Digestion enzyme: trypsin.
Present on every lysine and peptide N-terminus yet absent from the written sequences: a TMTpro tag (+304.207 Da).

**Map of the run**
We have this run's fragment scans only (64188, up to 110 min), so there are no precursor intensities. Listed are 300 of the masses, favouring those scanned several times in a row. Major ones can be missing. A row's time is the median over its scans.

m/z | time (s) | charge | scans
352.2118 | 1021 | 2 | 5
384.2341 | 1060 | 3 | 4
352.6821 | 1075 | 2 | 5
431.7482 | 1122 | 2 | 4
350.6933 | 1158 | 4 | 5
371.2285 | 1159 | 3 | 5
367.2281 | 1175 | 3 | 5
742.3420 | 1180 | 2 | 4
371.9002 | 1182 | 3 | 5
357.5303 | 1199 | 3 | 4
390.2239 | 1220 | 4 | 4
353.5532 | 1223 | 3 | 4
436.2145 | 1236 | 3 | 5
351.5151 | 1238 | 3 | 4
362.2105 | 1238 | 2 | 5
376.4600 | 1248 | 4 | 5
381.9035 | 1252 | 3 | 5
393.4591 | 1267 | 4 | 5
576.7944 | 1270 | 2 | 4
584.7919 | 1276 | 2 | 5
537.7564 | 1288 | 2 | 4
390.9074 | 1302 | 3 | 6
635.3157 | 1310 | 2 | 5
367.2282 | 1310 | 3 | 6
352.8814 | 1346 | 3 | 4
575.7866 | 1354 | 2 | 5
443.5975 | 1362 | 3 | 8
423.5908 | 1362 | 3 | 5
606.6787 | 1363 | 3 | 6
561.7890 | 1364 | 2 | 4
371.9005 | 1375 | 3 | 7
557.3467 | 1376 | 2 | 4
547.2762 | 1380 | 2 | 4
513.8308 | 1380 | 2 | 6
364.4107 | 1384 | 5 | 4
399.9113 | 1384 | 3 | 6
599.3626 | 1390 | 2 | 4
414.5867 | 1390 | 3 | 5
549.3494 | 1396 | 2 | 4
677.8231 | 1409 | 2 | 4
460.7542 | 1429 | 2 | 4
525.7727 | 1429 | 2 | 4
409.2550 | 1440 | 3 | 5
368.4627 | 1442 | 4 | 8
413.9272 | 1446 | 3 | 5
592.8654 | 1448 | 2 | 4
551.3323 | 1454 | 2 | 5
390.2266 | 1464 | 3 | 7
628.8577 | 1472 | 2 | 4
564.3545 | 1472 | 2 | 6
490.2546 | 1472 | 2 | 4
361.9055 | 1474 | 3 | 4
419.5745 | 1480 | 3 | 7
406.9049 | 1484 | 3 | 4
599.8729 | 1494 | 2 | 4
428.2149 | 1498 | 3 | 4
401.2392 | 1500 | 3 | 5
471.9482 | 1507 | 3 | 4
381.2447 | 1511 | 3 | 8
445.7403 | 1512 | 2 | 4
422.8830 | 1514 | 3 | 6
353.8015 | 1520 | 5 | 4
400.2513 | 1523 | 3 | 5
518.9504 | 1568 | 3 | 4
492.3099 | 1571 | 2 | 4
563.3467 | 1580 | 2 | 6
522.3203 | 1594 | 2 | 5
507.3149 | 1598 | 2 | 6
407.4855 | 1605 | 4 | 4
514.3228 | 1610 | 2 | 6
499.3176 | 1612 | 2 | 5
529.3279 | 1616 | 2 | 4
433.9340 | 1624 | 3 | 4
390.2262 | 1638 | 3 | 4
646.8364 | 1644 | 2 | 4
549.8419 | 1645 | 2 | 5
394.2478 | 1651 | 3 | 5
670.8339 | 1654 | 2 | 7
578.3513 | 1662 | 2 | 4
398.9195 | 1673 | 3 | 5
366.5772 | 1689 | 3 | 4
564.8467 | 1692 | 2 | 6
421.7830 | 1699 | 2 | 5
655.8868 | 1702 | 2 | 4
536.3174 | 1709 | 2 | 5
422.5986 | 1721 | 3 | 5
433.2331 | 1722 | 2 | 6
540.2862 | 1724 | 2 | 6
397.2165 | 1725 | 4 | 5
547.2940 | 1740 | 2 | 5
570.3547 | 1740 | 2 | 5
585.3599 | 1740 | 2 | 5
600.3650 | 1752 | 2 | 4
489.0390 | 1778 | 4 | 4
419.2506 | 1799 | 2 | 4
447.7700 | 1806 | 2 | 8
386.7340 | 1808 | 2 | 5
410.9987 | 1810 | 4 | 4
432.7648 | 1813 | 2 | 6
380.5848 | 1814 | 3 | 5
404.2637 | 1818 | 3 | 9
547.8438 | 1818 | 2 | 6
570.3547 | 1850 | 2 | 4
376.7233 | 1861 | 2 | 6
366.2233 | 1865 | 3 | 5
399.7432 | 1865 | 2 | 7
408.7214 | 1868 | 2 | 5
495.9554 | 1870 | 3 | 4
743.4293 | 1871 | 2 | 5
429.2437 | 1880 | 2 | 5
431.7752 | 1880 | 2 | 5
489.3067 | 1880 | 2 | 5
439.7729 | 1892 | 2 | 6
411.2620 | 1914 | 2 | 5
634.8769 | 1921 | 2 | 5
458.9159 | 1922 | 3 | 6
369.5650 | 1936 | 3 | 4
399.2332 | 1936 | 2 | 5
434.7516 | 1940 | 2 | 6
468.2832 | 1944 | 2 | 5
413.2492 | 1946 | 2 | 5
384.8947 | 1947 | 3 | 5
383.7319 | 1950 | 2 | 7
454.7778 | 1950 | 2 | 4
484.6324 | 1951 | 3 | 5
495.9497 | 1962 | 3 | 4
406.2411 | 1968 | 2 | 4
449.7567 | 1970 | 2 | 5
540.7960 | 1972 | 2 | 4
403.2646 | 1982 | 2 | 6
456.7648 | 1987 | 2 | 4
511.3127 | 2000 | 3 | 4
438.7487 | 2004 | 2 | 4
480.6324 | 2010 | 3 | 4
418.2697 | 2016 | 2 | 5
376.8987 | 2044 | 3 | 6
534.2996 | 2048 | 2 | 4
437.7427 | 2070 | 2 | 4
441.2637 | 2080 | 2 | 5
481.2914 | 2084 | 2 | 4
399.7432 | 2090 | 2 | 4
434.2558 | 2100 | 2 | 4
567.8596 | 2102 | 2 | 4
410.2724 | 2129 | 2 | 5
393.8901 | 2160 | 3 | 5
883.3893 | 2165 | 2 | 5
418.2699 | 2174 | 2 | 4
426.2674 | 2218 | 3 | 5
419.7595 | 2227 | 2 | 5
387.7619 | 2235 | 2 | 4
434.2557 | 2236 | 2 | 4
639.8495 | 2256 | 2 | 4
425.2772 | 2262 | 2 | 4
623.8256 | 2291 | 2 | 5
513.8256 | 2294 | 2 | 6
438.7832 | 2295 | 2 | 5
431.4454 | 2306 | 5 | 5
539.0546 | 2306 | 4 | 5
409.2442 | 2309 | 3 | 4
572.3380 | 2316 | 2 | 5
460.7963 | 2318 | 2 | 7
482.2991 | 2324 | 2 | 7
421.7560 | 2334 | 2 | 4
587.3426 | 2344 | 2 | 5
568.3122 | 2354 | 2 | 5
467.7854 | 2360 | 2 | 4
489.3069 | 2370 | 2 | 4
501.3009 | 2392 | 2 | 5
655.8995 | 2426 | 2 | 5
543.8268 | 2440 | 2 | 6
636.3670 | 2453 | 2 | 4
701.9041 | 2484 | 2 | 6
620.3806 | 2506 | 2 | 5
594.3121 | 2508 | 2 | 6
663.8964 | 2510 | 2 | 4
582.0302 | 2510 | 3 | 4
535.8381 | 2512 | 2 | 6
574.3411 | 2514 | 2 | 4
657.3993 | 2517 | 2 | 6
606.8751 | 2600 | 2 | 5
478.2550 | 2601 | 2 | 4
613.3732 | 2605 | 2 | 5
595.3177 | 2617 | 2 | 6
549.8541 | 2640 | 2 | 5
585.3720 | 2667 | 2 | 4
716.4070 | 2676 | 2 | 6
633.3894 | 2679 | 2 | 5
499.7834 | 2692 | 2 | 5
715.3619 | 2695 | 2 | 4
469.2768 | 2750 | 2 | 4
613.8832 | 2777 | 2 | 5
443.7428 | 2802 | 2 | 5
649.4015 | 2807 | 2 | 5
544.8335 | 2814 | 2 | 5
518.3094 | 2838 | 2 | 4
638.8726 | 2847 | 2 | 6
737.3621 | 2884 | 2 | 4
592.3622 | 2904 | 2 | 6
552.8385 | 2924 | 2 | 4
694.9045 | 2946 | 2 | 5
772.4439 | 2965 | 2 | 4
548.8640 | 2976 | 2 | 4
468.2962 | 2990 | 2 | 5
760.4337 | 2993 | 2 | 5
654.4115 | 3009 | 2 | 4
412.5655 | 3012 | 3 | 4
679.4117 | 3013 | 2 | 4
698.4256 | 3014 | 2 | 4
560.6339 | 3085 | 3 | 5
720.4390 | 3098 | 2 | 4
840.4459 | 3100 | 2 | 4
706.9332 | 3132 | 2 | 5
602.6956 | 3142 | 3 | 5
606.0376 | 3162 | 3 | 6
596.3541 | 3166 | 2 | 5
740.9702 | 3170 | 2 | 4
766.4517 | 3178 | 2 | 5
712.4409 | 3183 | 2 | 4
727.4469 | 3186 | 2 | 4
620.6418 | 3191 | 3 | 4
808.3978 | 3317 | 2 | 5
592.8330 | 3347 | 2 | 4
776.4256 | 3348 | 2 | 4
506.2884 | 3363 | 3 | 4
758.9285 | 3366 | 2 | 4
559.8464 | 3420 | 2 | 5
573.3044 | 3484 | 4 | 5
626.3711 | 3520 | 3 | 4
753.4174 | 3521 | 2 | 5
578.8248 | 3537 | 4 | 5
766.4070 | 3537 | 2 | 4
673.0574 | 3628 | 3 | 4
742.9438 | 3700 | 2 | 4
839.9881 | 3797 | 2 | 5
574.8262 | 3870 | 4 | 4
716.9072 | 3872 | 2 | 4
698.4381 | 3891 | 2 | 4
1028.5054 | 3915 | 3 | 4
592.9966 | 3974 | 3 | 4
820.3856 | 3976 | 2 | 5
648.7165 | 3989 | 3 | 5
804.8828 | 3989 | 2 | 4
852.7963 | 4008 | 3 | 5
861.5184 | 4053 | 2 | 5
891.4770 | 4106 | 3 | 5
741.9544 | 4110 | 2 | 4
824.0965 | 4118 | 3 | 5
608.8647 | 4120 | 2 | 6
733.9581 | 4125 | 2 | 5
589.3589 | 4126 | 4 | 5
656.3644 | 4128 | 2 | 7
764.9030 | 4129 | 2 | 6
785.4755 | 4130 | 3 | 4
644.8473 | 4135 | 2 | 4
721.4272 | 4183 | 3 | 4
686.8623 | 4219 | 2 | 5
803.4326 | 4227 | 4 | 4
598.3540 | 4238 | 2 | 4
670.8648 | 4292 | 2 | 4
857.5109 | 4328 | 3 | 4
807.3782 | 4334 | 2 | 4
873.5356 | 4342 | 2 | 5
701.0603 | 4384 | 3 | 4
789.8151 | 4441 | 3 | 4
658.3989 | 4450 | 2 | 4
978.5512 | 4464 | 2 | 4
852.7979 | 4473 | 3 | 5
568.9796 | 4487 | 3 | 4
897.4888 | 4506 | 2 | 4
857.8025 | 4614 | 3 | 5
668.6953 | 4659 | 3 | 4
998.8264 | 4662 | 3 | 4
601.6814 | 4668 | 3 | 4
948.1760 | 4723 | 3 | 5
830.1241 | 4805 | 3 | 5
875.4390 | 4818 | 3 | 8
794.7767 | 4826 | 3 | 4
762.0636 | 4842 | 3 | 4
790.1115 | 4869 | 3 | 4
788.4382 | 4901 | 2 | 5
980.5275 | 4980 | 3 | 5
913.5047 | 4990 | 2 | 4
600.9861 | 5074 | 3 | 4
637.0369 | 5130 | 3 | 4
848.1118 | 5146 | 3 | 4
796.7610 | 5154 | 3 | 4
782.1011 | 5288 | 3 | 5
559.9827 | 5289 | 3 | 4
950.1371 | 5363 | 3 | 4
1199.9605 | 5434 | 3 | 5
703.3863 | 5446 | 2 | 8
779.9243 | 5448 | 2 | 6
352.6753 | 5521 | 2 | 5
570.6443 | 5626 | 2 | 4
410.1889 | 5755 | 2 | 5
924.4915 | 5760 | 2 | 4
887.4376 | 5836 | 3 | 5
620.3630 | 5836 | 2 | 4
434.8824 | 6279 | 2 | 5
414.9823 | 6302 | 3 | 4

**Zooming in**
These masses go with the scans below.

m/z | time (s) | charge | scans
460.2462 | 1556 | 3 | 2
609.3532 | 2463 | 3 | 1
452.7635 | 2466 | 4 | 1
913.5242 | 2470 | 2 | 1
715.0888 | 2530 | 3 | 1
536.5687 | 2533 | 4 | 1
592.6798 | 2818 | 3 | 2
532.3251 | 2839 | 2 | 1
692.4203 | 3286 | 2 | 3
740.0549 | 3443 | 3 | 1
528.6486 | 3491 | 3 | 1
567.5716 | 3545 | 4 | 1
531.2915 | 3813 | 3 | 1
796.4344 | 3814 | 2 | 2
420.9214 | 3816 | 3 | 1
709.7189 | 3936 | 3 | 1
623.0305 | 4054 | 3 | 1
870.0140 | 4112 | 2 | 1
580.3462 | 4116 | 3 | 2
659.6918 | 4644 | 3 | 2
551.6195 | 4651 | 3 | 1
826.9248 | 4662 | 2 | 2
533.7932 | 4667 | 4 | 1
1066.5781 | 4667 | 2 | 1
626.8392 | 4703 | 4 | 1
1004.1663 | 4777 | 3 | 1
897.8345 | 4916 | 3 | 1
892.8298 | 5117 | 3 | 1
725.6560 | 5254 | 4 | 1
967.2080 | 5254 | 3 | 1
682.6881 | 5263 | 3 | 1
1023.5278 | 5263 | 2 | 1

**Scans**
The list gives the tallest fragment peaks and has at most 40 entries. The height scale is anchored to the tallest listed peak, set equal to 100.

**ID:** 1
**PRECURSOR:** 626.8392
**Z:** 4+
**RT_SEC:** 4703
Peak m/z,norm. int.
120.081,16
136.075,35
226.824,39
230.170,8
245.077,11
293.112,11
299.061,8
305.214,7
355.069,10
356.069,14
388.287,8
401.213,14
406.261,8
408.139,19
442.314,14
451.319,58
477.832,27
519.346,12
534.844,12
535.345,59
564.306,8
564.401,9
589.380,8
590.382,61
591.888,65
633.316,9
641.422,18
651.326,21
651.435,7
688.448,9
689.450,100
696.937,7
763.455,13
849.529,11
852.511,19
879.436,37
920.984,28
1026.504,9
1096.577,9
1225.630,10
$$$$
Ranking: {"DGSSIDFVQSDSLPTSLK": "90%"}
Peak assignments: 451.319 y1+, 564.401 y2+, 651.435 y3+, 849.529 y5+, 651.326 b4+, 879.436 b6+, 1026.504 b7+, 633.316 b4-H2O+, 120.081 imm(F), 305.214 intact tag

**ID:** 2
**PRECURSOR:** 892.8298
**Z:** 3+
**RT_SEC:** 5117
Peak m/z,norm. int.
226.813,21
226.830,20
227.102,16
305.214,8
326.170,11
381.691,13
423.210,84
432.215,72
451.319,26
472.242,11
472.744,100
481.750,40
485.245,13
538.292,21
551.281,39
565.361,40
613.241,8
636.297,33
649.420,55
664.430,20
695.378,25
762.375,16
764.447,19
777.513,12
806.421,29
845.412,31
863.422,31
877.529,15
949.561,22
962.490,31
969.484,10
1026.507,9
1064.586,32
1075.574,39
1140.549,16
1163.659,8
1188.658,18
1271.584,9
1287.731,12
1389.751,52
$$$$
Ranking: {"MDPNTVLIVPEVN[Deamidated]GDLVNK": "99%"}
Peak assignments: 451.319 y1+, 565.361 y2+, 664.430 y3+, 777.513 y4+, 949.561 y6+, 1064.586 y7+, 1163.659 y8+, 1389.751 y10+, 695.378 y10++, 551.281 b2+, 762.375 b4+, 863.422 b5+, 962.490 b6+, 1075.574 b7+, 1188.658 b8+, 1287.731 b9+, 845.412 b5-H2O+, 227.102 PE internal, 326.170 VPE internal, 613.241 PEVN[Deamidated]GD internal, 305.214 intact tag

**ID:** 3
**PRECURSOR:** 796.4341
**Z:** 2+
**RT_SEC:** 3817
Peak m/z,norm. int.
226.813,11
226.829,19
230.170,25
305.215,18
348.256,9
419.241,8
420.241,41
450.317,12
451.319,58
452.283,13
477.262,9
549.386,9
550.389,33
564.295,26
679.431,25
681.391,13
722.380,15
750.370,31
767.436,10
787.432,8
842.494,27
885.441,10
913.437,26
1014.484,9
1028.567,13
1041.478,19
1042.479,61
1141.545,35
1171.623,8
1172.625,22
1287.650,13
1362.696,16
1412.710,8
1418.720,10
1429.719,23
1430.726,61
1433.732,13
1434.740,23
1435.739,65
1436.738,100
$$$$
Ranking: {"DGSWYEVK": "99%"}
Peak assignments: 451.319 y1+, 550.389 y2+, 679.431 y3+, 842.494 y4+, 1028.567 y5+, 1172.625 y7+, 420.241 b1+, 477.262 b2+, 564.295 b3+, 750.370 b4+, 913.437 b5+, 1042.479 b6+, 1141.545 b7+, 722.380 a4+, 885.441 a5+, 1014.484 a6+, 787.432 parent-H2O++, 305.215 intact tag

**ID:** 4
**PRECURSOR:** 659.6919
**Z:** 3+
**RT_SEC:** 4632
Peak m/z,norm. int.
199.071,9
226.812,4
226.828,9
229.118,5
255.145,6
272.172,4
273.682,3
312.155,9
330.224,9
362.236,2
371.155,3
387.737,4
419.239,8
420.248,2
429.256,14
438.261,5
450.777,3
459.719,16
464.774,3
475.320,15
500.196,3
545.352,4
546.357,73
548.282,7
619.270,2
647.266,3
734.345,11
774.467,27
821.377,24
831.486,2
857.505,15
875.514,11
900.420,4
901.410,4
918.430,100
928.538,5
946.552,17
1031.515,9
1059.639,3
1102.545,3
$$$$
Ranking: {"GLAIDTALPSGEEFPR": "99%"}
Peak assignments: 272.172 y2+, 419.239 y3+, 548.282 y4+, 734.345 y6+, 821.377 y7+, 918.430 y8+, 459.719 y8++, 1031.515 y9+, 1102.545 y10+, 362.236 b1+, 475.320 b2+, 546.357 b3+, 774.467 b5+, 875.514 b6+, 946.552 b7+, 1059.639 b8+, 255.145 y2-NH3+, 900.420 y8-H2O+, 901.410 y8-NH3+, 857.505 b6-H2O+, 928.538 b7-H2O+, 229.118 ID internal, 371.155 PSGE internal, 500.196 PSGEE internal, 647.266 PSGEEF internal

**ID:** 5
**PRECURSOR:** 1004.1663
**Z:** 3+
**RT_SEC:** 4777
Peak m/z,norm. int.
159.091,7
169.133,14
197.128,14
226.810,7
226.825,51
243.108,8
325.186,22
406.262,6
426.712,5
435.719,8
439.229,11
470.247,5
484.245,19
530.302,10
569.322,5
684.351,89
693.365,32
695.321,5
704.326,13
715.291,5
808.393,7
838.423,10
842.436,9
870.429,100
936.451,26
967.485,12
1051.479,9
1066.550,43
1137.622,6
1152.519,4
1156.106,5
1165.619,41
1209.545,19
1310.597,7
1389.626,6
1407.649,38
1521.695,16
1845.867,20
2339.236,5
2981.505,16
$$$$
Ranking: {"TYDWPVVPVQNPTGTDQDYGANLR": "99%"}
Peak assignments: 530.302 y5+, 693.365 y6+, 808.393 y7+, 936.451 y8+, 1051.479 y9+, 1152.519 y10+, 1209.545 y11+, 1310.597 y12+, 1407.649 y13+, 704.326 y13++, 1521.695 y14+, 1845.867 y17+, 406.262 b1+, 569.322 b2+, 684.351 b3+, 870.429 b4+, 967.485 b5+, 1066.550 b6+, 1165.619 b7+, 1389.626 y13-H2O+, 695.321 y13-H2O++, 842.436 a4+, 1137.622 a7+, 169.133 PV-CO internal, 197.128 PV internal, 243.108 QN internal, 325.186 PVQ internal, 439.229 PVQN internal, 159.091 imm(W)

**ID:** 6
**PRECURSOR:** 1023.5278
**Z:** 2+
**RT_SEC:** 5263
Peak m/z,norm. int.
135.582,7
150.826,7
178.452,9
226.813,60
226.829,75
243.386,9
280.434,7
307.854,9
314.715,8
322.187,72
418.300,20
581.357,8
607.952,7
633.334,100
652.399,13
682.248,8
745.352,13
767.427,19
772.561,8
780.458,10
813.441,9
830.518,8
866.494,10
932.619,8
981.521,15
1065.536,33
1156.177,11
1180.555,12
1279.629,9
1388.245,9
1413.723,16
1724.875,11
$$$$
Ranking: {"IYADVN[Deamidated]GFLDPVDFR": "99%"}
Peak assignments: 322.187 y2+, 633.334 y5+, 1065.536 y9+, 1180.555 y10+, 1279.629 y11+, 418.300 b1+, 581.357 b2+, 652.399 b3+, 767.427 b4+, 866.494 b5+, 981.521 b6+, 1413.723 b10+, 1724.875 b13+

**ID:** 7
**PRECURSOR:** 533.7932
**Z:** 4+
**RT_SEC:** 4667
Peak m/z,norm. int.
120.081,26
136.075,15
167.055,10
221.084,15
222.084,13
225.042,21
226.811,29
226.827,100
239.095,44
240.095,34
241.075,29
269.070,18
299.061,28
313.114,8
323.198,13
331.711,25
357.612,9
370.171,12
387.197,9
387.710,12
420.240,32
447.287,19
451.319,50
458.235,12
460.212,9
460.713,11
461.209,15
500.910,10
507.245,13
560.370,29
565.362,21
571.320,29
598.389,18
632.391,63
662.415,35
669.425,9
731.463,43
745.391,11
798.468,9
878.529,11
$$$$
Ranking: {"DIVVFYAEGGDPNK": "99%"}
Peak assignments: 451.319 y1+, 565.362 y2+, 662.415 y3+, 331.711 y3++, 420.240 b1+, 632.391 b3+, 731.463 b4+, 878.529 b5+, 323.198 y3-NH3++, 120.081 imm(F), 136.075 imm(Y)

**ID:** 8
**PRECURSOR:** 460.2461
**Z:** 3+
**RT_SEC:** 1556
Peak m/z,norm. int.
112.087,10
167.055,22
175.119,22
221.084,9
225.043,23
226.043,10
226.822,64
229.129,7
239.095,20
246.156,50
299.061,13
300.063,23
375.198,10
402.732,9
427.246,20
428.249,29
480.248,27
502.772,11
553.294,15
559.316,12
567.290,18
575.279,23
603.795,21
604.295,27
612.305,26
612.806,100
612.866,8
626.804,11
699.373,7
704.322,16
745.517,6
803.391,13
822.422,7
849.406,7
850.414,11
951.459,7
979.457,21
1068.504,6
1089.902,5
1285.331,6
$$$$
Ranking: {"DRVEAEEAR": "99%"}
Peak assignments: 175.119 y1+, 246.156 y2+, 375.198 y3+, 575.279 y5+, 704.322 y6+, 803.391 y7+, 480.248 y8++, 402.732 b4++, 502.772 b6++, 567.290 b7++, 229.129 y2-NH3+, 559.316 b2-NH3+, 112.087 imm(R-NH3)

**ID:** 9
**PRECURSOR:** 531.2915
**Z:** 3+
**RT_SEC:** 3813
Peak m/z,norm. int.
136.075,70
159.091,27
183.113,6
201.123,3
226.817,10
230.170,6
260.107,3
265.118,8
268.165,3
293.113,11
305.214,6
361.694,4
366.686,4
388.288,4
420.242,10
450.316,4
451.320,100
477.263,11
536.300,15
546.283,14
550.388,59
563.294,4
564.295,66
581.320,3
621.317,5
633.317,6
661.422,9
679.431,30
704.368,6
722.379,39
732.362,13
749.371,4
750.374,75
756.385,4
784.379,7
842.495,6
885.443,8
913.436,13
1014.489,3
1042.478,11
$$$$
Same neutral mass as scan 3, at another charge and at about the same time. Shared peaks include that scan's b3+, b4+, b5+, b6+, y1+, y2+, y3+ and y4+.
Ranking: {"DGSWYEVK": "99%"}
Peak assignments: 451.320 y1+, 550.388 y2+, 679.431 y3+, 842.495 y4+, 420.242 b1+, 477.263 b2+, 564.295 b3+, 750.374 b4+, 913.436 b5+, 1042.478 b6+, 661.422 y3-H2O+, 546.283 b3-H2O+, 732.362 b4-H2O+, 536.300 a3+, 722.379 a4+, 885.443 a5+, 1014.489 a6+, 265.118 YE-CO internal, 293.113 YE internal, 136.075 imm(Y), 159.091 imm(W), 305.214 intact tag

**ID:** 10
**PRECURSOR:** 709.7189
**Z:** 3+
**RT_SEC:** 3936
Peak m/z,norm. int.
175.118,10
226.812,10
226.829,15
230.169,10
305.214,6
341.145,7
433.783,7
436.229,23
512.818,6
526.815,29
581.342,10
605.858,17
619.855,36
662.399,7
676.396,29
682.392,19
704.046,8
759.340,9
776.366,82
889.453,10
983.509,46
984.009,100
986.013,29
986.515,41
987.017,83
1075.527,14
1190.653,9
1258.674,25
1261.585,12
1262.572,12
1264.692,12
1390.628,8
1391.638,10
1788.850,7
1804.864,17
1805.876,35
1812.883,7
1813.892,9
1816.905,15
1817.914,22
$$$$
Ranking: {"KEGEWIPNEFGGR": "99%"}
Peak assignments: 175.118 y1+, 436.229 y4+, 776.366 y7+, 889.453 y8+, 1075.527 y9+, 1261.585 y11+, 1390.628 y12+, 433.783 b2++, 526.815 b4++, 619.855 b5++, 676.396 b6++, 759.340 y7-NH3+, 704.046 parent-NH3+++, 341.145 PNE internal, 305.214 intact tag, 1391.638 y12+ 13C

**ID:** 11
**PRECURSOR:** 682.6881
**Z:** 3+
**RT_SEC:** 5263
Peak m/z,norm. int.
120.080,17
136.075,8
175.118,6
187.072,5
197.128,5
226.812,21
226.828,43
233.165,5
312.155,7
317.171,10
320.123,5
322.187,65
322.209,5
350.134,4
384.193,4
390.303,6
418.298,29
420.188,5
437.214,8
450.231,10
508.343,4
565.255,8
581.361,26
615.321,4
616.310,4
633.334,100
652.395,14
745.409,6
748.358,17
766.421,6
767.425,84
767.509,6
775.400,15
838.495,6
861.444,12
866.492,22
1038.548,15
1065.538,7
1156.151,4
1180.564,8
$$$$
Same neutral mass as scan 6, at another charge and at about the same time. The peaks in common include that scan's b2+, b3+, b4+, b5+, y2+, y5+, y9+ and y10+.
Ranking: {"IYADVN[Deamidated]GFLDPVDFR": "99%"}
Peak assignments: 175.118 y1+, 322.187 y2+, 437.214 y3+, 633.334 y5+, 317.171 y5++, 748.358 y6+, 861.444 y7+, 1065.538 y9+, 1180.564 y10+, 418.298 b1+, 581.361 b2+, 652.395 b3+, 767.425 b4+, 866.492 b5+, 1038.548 b7+, 420.188 y3-NH3+, 615.321 y5-H2O+, 616.310 y5-NH3+, 390.303 a1+, 838.495 a5+, 187.072 AD internal, 197.128 PV internal, 312.155 DPV internal, 320.123 N[Deamidated]GF internal, 350.134 YAD internal, 120.080 imm(F), 136.075 imm(Y)

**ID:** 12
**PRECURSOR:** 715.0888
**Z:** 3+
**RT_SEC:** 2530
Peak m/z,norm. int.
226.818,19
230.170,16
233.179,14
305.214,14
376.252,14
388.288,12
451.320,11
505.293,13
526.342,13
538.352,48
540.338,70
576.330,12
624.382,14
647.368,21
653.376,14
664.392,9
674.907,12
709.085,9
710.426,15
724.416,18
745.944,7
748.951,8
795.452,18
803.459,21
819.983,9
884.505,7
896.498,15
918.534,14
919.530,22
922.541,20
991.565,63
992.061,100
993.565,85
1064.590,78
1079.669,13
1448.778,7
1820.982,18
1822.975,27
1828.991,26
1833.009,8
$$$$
Ranking: {"AEAAKPATAADSK": "99%"}
Peak assignments: 451.320 y1+, 538.352 y2+, 653.376 y3+, 724.416 y4+, 795.452 y5+, 896.498 y6+, 1064.590 y8+, 748.951 y9++, 819.983 y11++, 884.505 y12++, 376.252 b1+, 505.293 b2+, 576.330 b3+, 647.368 b4+, 1079.669 b5+, 540.338 b5++, 624.382 b7++, 674.907 b8++, 710.426 b9++, 745.944 b10++, 803.459 b11++, 709.085 parent-H2O+++, 305.214 intact tag

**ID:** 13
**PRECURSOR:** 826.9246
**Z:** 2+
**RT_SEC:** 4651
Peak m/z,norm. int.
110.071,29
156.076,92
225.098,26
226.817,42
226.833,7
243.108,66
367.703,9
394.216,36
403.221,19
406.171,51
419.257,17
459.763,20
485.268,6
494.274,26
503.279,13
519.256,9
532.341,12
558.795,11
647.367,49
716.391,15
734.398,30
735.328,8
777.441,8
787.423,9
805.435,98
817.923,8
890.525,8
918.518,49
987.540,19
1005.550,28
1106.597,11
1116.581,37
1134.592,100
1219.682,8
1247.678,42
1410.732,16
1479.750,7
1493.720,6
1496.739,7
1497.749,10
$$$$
Ranking: {"NLDSALSEIYSH": "99%"}
Peak assignments: 156.076 y1+, 243.108 y2+, 406.171 y3+, 519.256 y4+, 735.328 y6+, 419.257 b1+, 532.341 b2+, 647.367 b3+, 734.398 b4+, 805.435 b5+, 918.518 b6+, 1005.550 b7+, 1134.592 b8+, 1247.678 b9+, 1410.732 b10+, 225.098 y2-H2O+, 716.391 b4-H2O+, 787.423 b5-H2O+, 987.540 b7-H2O+, 1116.581 b8-H2O+, 1479.750 b11-H2O+, 777.441 a5+, 890.525 a6+, 1106.597 a8+, 1219.682 a9+, 817.923 parent-H2O++, 110.071 imm(H)

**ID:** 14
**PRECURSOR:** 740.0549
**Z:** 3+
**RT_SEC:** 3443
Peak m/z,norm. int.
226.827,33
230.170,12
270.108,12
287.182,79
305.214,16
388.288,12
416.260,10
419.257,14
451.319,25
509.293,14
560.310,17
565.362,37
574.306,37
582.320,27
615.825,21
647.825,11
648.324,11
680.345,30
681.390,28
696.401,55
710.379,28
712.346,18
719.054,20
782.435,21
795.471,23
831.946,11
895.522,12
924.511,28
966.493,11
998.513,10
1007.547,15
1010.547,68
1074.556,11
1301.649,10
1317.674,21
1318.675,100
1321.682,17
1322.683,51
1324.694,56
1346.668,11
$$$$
Ranking: {"NYVTLDHM[Oxidation]EVMNK": "99%"}
Peak assignments: 451.319 y1+, 565.362 y2+, 696.401 y3+, 795.471 y4+, 924.511 y5+, 419.257 b1+, 582.320 b2+, 681.390 b3+, 782.435 b4+, 895.522 b5+, 1010.547 b6+, 574.306 b7++, 647.825 b8++, 712.346 b9++, 1007.547 y6-CH4SO+, 305.214 intact tag, 648.324 b8++ 13C

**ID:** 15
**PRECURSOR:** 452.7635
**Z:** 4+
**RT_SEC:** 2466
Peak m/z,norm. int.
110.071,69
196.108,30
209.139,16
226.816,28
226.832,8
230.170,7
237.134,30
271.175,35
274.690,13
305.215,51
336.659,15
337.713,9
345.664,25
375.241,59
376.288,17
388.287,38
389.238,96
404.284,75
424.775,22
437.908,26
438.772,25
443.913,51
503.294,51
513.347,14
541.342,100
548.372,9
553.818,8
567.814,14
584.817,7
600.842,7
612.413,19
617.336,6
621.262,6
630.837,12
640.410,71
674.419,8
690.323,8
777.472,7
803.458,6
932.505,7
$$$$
Ranking: {"VHVHVEEGS[Dehydrated]PK": "85%"}
Peak assignments: 548.372 y2+, 274.690 y2++, 674.419 y4+, 337.713 y4++, 803.458 y5+, 932.505 y6+, 584.817 y8++, 404.284 b1+, 541.342 b2+, 271.175 b2++, 640.410 b3+, 777.472 b4+, 389.238 b4++, 438.772 b5++, 503.294 b6++, 567.814 b7++, 630.837 b9++, 376.288 a1+, 513.347 a2+, 612.413 a3+, 209.139 HV-CO internal, 237.134 HV internal, 110.071 imm(H), 305.215 intact tag

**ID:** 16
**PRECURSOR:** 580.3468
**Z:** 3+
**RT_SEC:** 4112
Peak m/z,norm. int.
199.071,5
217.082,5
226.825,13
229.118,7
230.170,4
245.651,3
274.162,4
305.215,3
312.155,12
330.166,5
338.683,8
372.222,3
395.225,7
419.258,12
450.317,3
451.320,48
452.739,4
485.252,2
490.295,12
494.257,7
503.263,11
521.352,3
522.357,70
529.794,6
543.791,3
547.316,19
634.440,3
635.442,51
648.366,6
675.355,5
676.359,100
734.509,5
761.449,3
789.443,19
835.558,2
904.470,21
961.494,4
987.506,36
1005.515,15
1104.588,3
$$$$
Ranking: {"NAGELDTVLAK": "99%"}
Peak assignments: 451.320 y1+, 522.357 y2+, 635.442 y3+, 734.509 y4+, 835.558 y5+, 419.258 b1+, 490.295 b2+, 547.316 b3+, 676.359 b4+, 789.443 b5+, 904.470 b6+, 1005.515 b7+, 1104.588 b8+, 987.506 b7-H2O+, 648.366 a4+, 761.449 a5+, 199.071 DT-H2O internal, 217.082 DT internal, 229.118 LD internal, 312.155 LDT-H2O internal, 330.166 LDT internal, 305.215 intact tag

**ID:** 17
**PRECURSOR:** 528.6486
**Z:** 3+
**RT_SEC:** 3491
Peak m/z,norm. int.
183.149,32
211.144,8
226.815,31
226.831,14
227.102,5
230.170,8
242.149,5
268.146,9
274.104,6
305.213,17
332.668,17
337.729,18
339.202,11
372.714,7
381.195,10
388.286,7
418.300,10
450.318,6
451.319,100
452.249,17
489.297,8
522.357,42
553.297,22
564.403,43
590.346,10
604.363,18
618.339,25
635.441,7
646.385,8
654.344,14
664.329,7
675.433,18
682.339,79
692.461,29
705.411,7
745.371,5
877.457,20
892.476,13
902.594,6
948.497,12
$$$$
Ranking: {"M[Oxidation]TEPIQIK": "99%"}
Peak assignments: 451.319 y1+, 564.403 y2+, 692.461 y3+, 902.594 y5+, 452.249 b1+, 553.297 b2+, 682.339 b3+, 892.476 b5+, 675.433 y3-NH3+, 489.297 b2-CH4SO+, 618.339 b3-CH4SO+, 664.329 b3-H2O+, 654.344 a3+, 183.149 PI-CO internal, 211.144 PI internal, 227.102 EP internal, 242.149 IQ internal, 339.202 PIQ internal, 305.213 intact tag
Probable co-eluting peptide: LGETGDAIAK [z=3] - 522.357 y2+, 604.363 b3+, 635.441 y3+, 705.411 b4+, 877.457 b6+, 948.497 b7+

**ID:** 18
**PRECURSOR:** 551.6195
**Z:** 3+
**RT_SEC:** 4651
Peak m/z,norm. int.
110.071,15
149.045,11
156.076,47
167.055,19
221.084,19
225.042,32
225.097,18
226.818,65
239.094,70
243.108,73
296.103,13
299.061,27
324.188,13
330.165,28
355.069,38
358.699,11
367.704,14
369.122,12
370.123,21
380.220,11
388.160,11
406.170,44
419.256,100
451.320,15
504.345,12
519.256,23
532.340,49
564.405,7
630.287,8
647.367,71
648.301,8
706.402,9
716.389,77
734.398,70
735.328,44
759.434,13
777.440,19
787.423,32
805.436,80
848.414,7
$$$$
Same neutral mass as scan 13, at another charge and at about the same time. The peaks in common include scan 13's b3+, b4+, b5+, y1+, y2+, y3+, y4+ and y6+.
Ranking: {"NLDSALSEIYSH": "99%"}
Peak assignments: 156.076 y1+, 243.108 y2+, 406.170 y3+, 519.256 y4+, 648.301 y5+, 735.328 y6+, 848.414 y7+, 419.256 b1+, 532.340 b2+, 647.367 b3+, 734.398 b4+, 805.436 b5+, 225.097 y2-H2O+, 388.160 y3-H2O+, 630.287 y5-H2O+, 716.389 b4-H2O+, 787.423 b5-H2O+, 504.345 a2+, 706.402 a4+, 777.440 a5+, 330.165 LSE internal, 110.071 imm(H)

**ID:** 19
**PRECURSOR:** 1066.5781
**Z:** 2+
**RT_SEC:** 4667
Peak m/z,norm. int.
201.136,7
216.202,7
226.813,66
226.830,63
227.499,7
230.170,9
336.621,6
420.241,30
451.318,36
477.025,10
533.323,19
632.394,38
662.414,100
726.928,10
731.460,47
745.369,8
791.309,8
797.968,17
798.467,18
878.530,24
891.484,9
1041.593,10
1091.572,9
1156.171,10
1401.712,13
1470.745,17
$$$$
The same neutral mass as scan 7, at another charge and at about the same time. The peaks in common include that scan's b1+, b3+, b4+, b5+, y1+ and y3+.
Ranking: {"DIVVFYAEGGDPNK": "99%"}
Peak assignments: 451.318 y1+, 662.414 y3+, 891.484 y6+, 1091.572 y8+, 1401.712 y10+, 420.241 b1+, 533.323 b2+, 632.394 b3+, 731.460 b4+, 878.530 b5+, 1041.593 b6+, 1470.745 b11+

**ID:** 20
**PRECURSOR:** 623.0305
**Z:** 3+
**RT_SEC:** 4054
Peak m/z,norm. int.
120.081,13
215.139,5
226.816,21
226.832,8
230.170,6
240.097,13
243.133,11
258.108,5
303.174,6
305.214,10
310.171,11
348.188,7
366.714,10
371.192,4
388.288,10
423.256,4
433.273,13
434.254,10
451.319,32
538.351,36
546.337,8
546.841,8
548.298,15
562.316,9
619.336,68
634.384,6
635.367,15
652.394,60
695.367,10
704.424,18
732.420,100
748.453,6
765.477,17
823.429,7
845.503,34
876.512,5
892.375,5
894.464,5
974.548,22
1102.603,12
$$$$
Ranking: {"EQGLLEQINSK": "99%"}
Peak assignments: 451.319 y1+, 538.351 y2+, 652.394 y3+, 765.477 y4+, 434.254 b1+, 562.316 b2+, 619.336 b3+, 732.420 b4+, 845.503 b5+, 974.548 b6+, 1102.603 b7+, 634.384 y3-H2O+, 635.367 y3-NH3+, 748.453 y4-NH3+, 876.512 y5-NH3+, 704.424 a4+, 215.139 LE-CO internal, 240.097 EQ-H2O internal, 243.133 LE internal, 258.108 EQ internal, 371.192 LEQ internal, 305.214 intact tag

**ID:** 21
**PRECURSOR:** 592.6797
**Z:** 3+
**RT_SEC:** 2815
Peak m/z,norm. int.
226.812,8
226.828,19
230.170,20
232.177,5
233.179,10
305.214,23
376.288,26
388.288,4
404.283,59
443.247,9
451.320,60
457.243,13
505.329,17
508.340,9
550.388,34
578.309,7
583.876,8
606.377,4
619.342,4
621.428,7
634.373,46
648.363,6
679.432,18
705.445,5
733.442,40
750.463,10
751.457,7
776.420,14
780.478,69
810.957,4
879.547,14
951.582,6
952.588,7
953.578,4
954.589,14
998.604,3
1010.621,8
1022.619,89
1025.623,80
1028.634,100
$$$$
Ranking: {"TNQQHLELGK": "99%"}
Peak assignments: 451.320 y1+, 508.340 y2+, 621.428 y3+, 750.463 y4+, 648.363 b3+, 776.420 b4+, 457.243 b5++, 578.309 b7++, 733.442 y4-NH3+, 305.214 intact tag

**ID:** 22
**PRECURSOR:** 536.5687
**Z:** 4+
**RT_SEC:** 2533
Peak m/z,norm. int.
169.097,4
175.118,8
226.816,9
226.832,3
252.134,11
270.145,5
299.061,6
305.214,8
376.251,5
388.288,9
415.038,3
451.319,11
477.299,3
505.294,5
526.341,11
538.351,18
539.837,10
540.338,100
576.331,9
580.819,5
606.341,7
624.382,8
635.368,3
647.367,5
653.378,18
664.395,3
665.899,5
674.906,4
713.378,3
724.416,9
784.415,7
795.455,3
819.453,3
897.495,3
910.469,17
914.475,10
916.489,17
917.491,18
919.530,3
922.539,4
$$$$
Same neutral mass as scan 12, at another charge and at about the same time. Recurring here: that scan's b5++, b7++, b8++, y1+, y2+, y3+, y4+ and y5+.
Ranking: {"AEAAKPATAADSK": "99%"}
Peak assignments: 451.319 y1+, 538.351 y2+, 653.378 y3+, 724.416 y4+, 795.455 y5+, 376.251 b1+, 505.294 b2+, 576.331 b3+, 647.367 b4+, 540.338 b5++, 624.382 b7++, 674.906 b8++, 635.368 y3-H2O+, 665.899 b8-H2O++, 477.299 a2+, 169.097 PA internal, 252.134 PAT-H2O internal, 270.145 PAT internal, 305.214 intact tag

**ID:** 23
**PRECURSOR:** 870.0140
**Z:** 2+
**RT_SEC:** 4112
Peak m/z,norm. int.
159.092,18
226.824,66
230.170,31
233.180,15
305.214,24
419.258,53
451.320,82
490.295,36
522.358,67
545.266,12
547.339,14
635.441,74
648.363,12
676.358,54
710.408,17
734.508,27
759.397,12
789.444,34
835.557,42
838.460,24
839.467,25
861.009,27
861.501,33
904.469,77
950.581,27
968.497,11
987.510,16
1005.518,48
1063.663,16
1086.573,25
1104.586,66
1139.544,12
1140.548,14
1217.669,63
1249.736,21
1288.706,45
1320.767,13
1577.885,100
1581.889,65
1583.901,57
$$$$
The same neutral mass as scan 16, at another charge and at about the same time. Shared peaks include scan 16's b6+, b7+, b8+, y1+, y2+, y3+, y4+ and y5+.
Ranking: {"NAGELDTVLAK": "99%"}
Peak assignments: 451.320 y1+, 522.358 y2+, 635.441 y3+, 734.508 y4+, 835.557 y5+, 950.581 y6+, 1063.663 y7+, 1249.736 y9+, 1320.767 y10+, 419.258 b1+, 490.295 b2+, 676.358 b4+, 789.444 b5+, 904.469 b6+, 1005.518 b7+, 1104.586 b8+, 1217.669 b9+, 1288.706 b10+, 987.510 b7-H2O+, 1086.573 b8-H2O+, 648.363 a4+, 861.009 parent-H2O++, 861.501 parent-NH3++, 305.214 intact tag

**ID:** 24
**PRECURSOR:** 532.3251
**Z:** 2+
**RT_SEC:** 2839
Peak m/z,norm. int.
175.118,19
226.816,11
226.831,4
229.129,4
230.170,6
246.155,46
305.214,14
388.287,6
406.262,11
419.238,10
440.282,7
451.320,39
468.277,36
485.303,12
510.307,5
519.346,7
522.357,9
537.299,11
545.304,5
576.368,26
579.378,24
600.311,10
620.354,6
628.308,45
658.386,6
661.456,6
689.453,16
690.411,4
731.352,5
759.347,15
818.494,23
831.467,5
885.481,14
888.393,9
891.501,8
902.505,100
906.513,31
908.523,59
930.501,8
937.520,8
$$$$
Ranking: {"TIGIEAR": "99%"}
Peak assignments: 175.118 y1+, 246.155 y2+, 545.304 y5+, 658.386 y6+, 406.262 b1+, 519.346 b2+, 576.368 b3+, 689.453 b4+, 818.494 b5+, 229.129 y2-NH3+, 661.456 a4+, 305.214 intact tag

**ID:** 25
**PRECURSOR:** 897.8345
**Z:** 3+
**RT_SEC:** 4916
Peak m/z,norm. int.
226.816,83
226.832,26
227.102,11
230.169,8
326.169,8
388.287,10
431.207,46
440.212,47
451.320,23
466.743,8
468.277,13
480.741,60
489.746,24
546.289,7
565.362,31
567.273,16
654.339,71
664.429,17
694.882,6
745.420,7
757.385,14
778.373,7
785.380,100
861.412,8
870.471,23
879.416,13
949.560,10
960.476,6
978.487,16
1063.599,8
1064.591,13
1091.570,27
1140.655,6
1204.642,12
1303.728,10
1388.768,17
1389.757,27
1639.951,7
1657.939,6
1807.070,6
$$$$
Relative to scan 2, the neutral mass is about 15.01 Da heavier. Recurring here: scan 2's y1+, y2+, y3+ and y6+.
Ranking: {"M[Oxidation]DPNTVLIVPEVNGDLVNK": "99%"}
Peak assignments: 451.320 y1+, 565.362 y2+, 664.429 y3+, 949.560 y6+, 1063.599 y7+, 1388.768 y10+, 694.882 y10++, 567.273 b2+, 778.373 b4+, 879.416 b5+, 978.487 b6+, 1091.570 b7+, 1204.642 b8+, 1303.728 b9+, 861.412 b5-H2O+, 960.476 b6-H2O+, 1140.655 b8-CH4SO+, 326.169 VPE internal, 440.212 PEVN internal

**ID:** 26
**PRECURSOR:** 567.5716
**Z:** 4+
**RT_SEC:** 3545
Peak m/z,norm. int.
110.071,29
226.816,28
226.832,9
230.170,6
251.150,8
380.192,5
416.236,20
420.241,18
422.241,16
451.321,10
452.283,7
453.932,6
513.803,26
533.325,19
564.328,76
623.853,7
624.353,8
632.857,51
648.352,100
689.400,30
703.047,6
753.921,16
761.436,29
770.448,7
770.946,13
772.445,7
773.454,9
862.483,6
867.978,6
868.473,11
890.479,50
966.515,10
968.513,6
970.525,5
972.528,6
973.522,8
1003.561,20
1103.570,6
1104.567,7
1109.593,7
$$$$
Ranking: {"DIDIELHTAGQYKR": "99%"}
Peak assignments: 513.803 y6++, 564.328 y7++, 632.857 y8++, 422.241 y8+++, 689.400 y9++, 753.921 y10++, 867.978 y12++, 420.241 b1+, 533.325 b2+, 648.352 b3+, 761.436 b4+, 890.479 b5+, 1003.561 b6+, 623.853 y8-H2O++, 862.483 a5+, 251.150 LH internal, 380.192 ELH internal, 110.071 imm(H), 624.353 y8-H2O++ 13C, 868.473 y12++ 13C

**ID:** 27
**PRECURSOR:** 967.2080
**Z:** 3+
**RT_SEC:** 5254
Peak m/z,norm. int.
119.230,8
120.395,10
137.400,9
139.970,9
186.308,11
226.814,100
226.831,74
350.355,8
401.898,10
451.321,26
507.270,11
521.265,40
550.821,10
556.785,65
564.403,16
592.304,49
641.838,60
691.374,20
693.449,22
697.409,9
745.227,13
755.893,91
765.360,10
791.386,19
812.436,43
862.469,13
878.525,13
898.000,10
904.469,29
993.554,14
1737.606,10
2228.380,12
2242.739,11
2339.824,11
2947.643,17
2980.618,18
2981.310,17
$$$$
Ranking: {"DENQLHAAVVELVALDNAEIK": "99%"}
Peak assignments: 451.321 y1+, 564.403 y2+, 693.449 y3+, 878.525 y5+, 993.554 y6+, 791.386 b4+, 904.469 b5+, 521.265 b6++, 556.785 b7++, 592.304 b8++, 641.838 b9++, 691.374 b10++, 755.893 b11++, 812.436 b12++

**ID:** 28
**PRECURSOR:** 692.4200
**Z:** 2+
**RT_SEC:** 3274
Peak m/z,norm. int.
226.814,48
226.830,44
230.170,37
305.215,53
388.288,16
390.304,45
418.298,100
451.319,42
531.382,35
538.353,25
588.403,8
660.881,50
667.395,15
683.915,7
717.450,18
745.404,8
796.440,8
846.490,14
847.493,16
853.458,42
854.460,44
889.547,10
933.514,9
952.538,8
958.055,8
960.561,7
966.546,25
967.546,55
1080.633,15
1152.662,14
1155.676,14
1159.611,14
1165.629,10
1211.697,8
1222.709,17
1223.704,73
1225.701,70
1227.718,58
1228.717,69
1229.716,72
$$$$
Ranking: {"IIGEESK": "99%"}
Peak assignments: 451.319 y1+, 538.353 y2+, 667.395 y3+, 796.440 y4+, 853.458 y5+, 966.546 y6+, 418.298 b1+, 531.382 b2+, 588.403 b3+, 717.450 b4+, 846.490 b5+, 933.514 b6+, 390.304 a1+, 305.215 intact tag, 854.460 y5+ 13C

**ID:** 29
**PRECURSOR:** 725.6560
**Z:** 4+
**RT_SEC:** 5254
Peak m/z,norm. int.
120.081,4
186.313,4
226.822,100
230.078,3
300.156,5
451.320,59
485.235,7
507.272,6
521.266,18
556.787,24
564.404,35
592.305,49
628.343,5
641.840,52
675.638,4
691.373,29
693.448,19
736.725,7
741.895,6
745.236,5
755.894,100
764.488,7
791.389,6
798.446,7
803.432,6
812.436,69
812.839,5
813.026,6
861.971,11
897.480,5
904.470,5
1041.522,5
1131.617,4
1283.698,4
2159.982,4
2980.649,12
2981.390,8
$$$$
The same neutral mass as scan 27, in a different charge state and at about the same time. Shared peaks include that scan's b8++, b9++, b10++, b11++, b12++, y1+, y2+ and y3+.
Ranking: {"DENQLHAAVVELVALDNAEIK": "99%"}
Peak assignments: 451.320 y1+, 564.404 y2+, 693.448 y3+, 764.488 y4+, 791.389 b4+, 904.470 b5+, 1041.522 b6+, 521.266 b6++, 556.787 b7++, 592.305 b8++, 641.840 b9++, 691.373 b10++, 755.894 b11++, 812.436 b12++, 861.971 b13++, 803.432 b12-H2O++, 230.078 DN internal, 300.156 ALD internal, 485.235 ENQL internal

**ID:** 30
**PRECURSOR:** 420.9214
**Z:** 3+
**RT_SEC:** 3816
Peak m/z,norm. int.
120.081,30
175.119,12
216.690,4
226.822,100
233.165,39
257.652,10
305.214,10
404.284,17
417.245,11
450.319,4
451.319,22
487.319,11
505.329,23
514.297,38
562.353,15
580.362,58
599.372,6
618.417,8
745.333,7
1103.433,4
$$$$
Ranking: {"VTLEPLER": "99%"}
Peak assignments: 175.119 y1+, 417.245 y3+, 514.297 y4+, 257.652 y4++, 404.284 b1+, 505.329 b2+, 618.417 b3+, 487.319 b2-H2O+, 305.214 intact tag

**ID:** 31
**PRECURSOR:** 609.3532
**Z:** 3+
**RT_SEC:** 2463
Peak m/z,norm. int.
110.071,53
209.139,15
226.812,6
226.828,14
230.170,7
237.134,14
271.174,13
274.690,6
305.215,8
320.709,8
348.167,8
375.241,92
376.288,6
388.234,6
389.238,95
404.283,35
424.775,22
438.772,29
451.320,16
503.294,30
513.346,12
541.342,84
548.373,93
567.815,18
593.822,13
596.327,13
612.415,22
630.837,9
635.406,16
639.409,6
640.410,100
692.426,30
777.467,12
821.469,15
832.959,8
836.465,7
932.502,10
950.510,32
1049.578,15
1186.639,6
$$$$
Against scan 15, this peptide measures about 18.01 Da heavier. Shared peaks include scan 15's b3+, b4+, b4++, b5++, b6++, b7++, y2+ and y2++. Moved by the same mass, divided by the ion's charge: that scan's y4+ to 692.426, y5+ to 821.469, y6+ to 950.510, y8++ to 593.822.
Ranking: {"VHVHVEEGSPK": "99%"}
Peak assignments: 451.320 y1+, 548.373 y2+, 274.690 y2++, 635.406 y3+, 692.426 y4+, 821.469 y5+, 950.510 y6+, 1049.578 y7+, 1186.639 y8+, 593.822 y8++, 404.283 b1+, 541.342 b2+, 271.174 b2++, 640.410 b3+, 320.709 b3++, 777.467 b4+, 389.238 b4++, 438.772 b5++, 503.294 b6++, 567.815 b7++, 596.327 b8++, 932.502 y6-H2O+, 630.837 b9-H2O++, 376.288 a1+, 513.346 a2+, 612.415 a3+, 209.139 HV-CO internal, 237.134 HV internal, 110.071 imm(H), 305.215 intact tag

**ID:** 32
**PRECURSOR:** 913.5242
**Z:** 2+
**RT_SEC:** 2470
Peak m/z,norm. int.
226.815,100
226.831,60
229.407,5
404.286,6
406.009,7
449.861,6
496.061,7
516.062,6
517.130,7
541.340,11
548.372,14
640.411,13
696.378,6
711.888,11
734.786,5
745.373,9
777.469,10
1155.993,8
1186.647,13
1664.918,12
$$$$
The same neutral mass as scan 31, at another charge and at about the same time. Shared peaks include scan 31's b1+, b2+, b3+, b4+, y2+ and y8+.
Ranking: {"VHVHVEEGSPK": "99%"}
Peak assignments: 548.372 y2+, 1186.647 y8+, 711.888 y10++, 404.286 b1+, 541.340 b2+, 640.411 b3+, 777.469 b4+

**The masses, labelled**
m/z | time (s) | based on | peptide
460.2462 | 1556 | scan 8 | DRVEAEEAR
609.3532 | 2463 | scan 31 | VHVHVEEGSPK
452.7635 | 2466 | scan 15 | VHVHVEEGS[Dehydrated]PK
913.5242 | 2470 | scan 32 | VHVHVEEGSPK
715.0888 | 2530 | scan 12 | AEAAKPATAADSK
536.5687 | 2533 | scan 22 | AEAAKPATAADSK
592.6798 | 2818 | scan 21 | TNQQHLELGK
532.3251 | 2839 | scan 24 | TIGIEAR
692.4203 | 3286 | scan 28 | IIGEESK
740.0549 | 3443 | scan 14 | NYVTLDHM[Oxidation]EVMNK
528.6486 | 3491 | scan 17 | M[Oxidation]TEPIQIK
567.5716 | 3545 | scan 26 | DIDIELHTAGQYKR
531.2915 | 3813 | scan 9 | DGSWYEVK
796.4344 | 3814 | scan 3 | DGSWYEVK
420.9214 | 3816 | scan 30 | VTLEPLER
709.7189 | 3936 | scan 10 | KEGEWIPNEFGGR
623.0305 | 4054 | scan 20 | EQGLLEQINSK
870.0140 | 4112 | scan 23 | NAGELDTVLAK
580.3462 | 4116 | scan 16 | NAGELDTVLAK
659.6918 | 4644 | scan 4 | GLAIDTALPSGEEFPR
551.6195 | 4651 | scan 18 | NLDSALSEIYSH
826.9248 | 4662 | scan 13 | NLDSALSEIYSH
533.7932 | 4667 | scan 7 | DIVVFYAEGGDPNK
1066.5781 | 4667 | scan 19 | DIVVFYAEGGDPNK
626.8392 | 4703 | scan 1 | DGSSIDFVQSDSLPTSLK
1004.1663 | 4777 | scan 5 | TYDWPVVPVQNPTGTDQDYGANLR
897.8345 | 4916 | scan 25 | M[Oxidation]DPNTVLIVPEVNGDLVNK
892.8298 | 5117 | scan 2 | MDPNTVLIVPEVN[Deamidated]GDLVNK
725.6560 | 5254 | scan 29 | DENQLHAAVVELVALDNAEIK
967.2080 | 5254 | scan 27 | DENQLHAAVVELVALDNAEIK
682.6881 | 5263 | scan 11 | IYADVN[Deamidated]GFLDPVDFR
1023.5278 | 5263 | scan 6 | IYADVN[Deamidated]GFLDPVDFR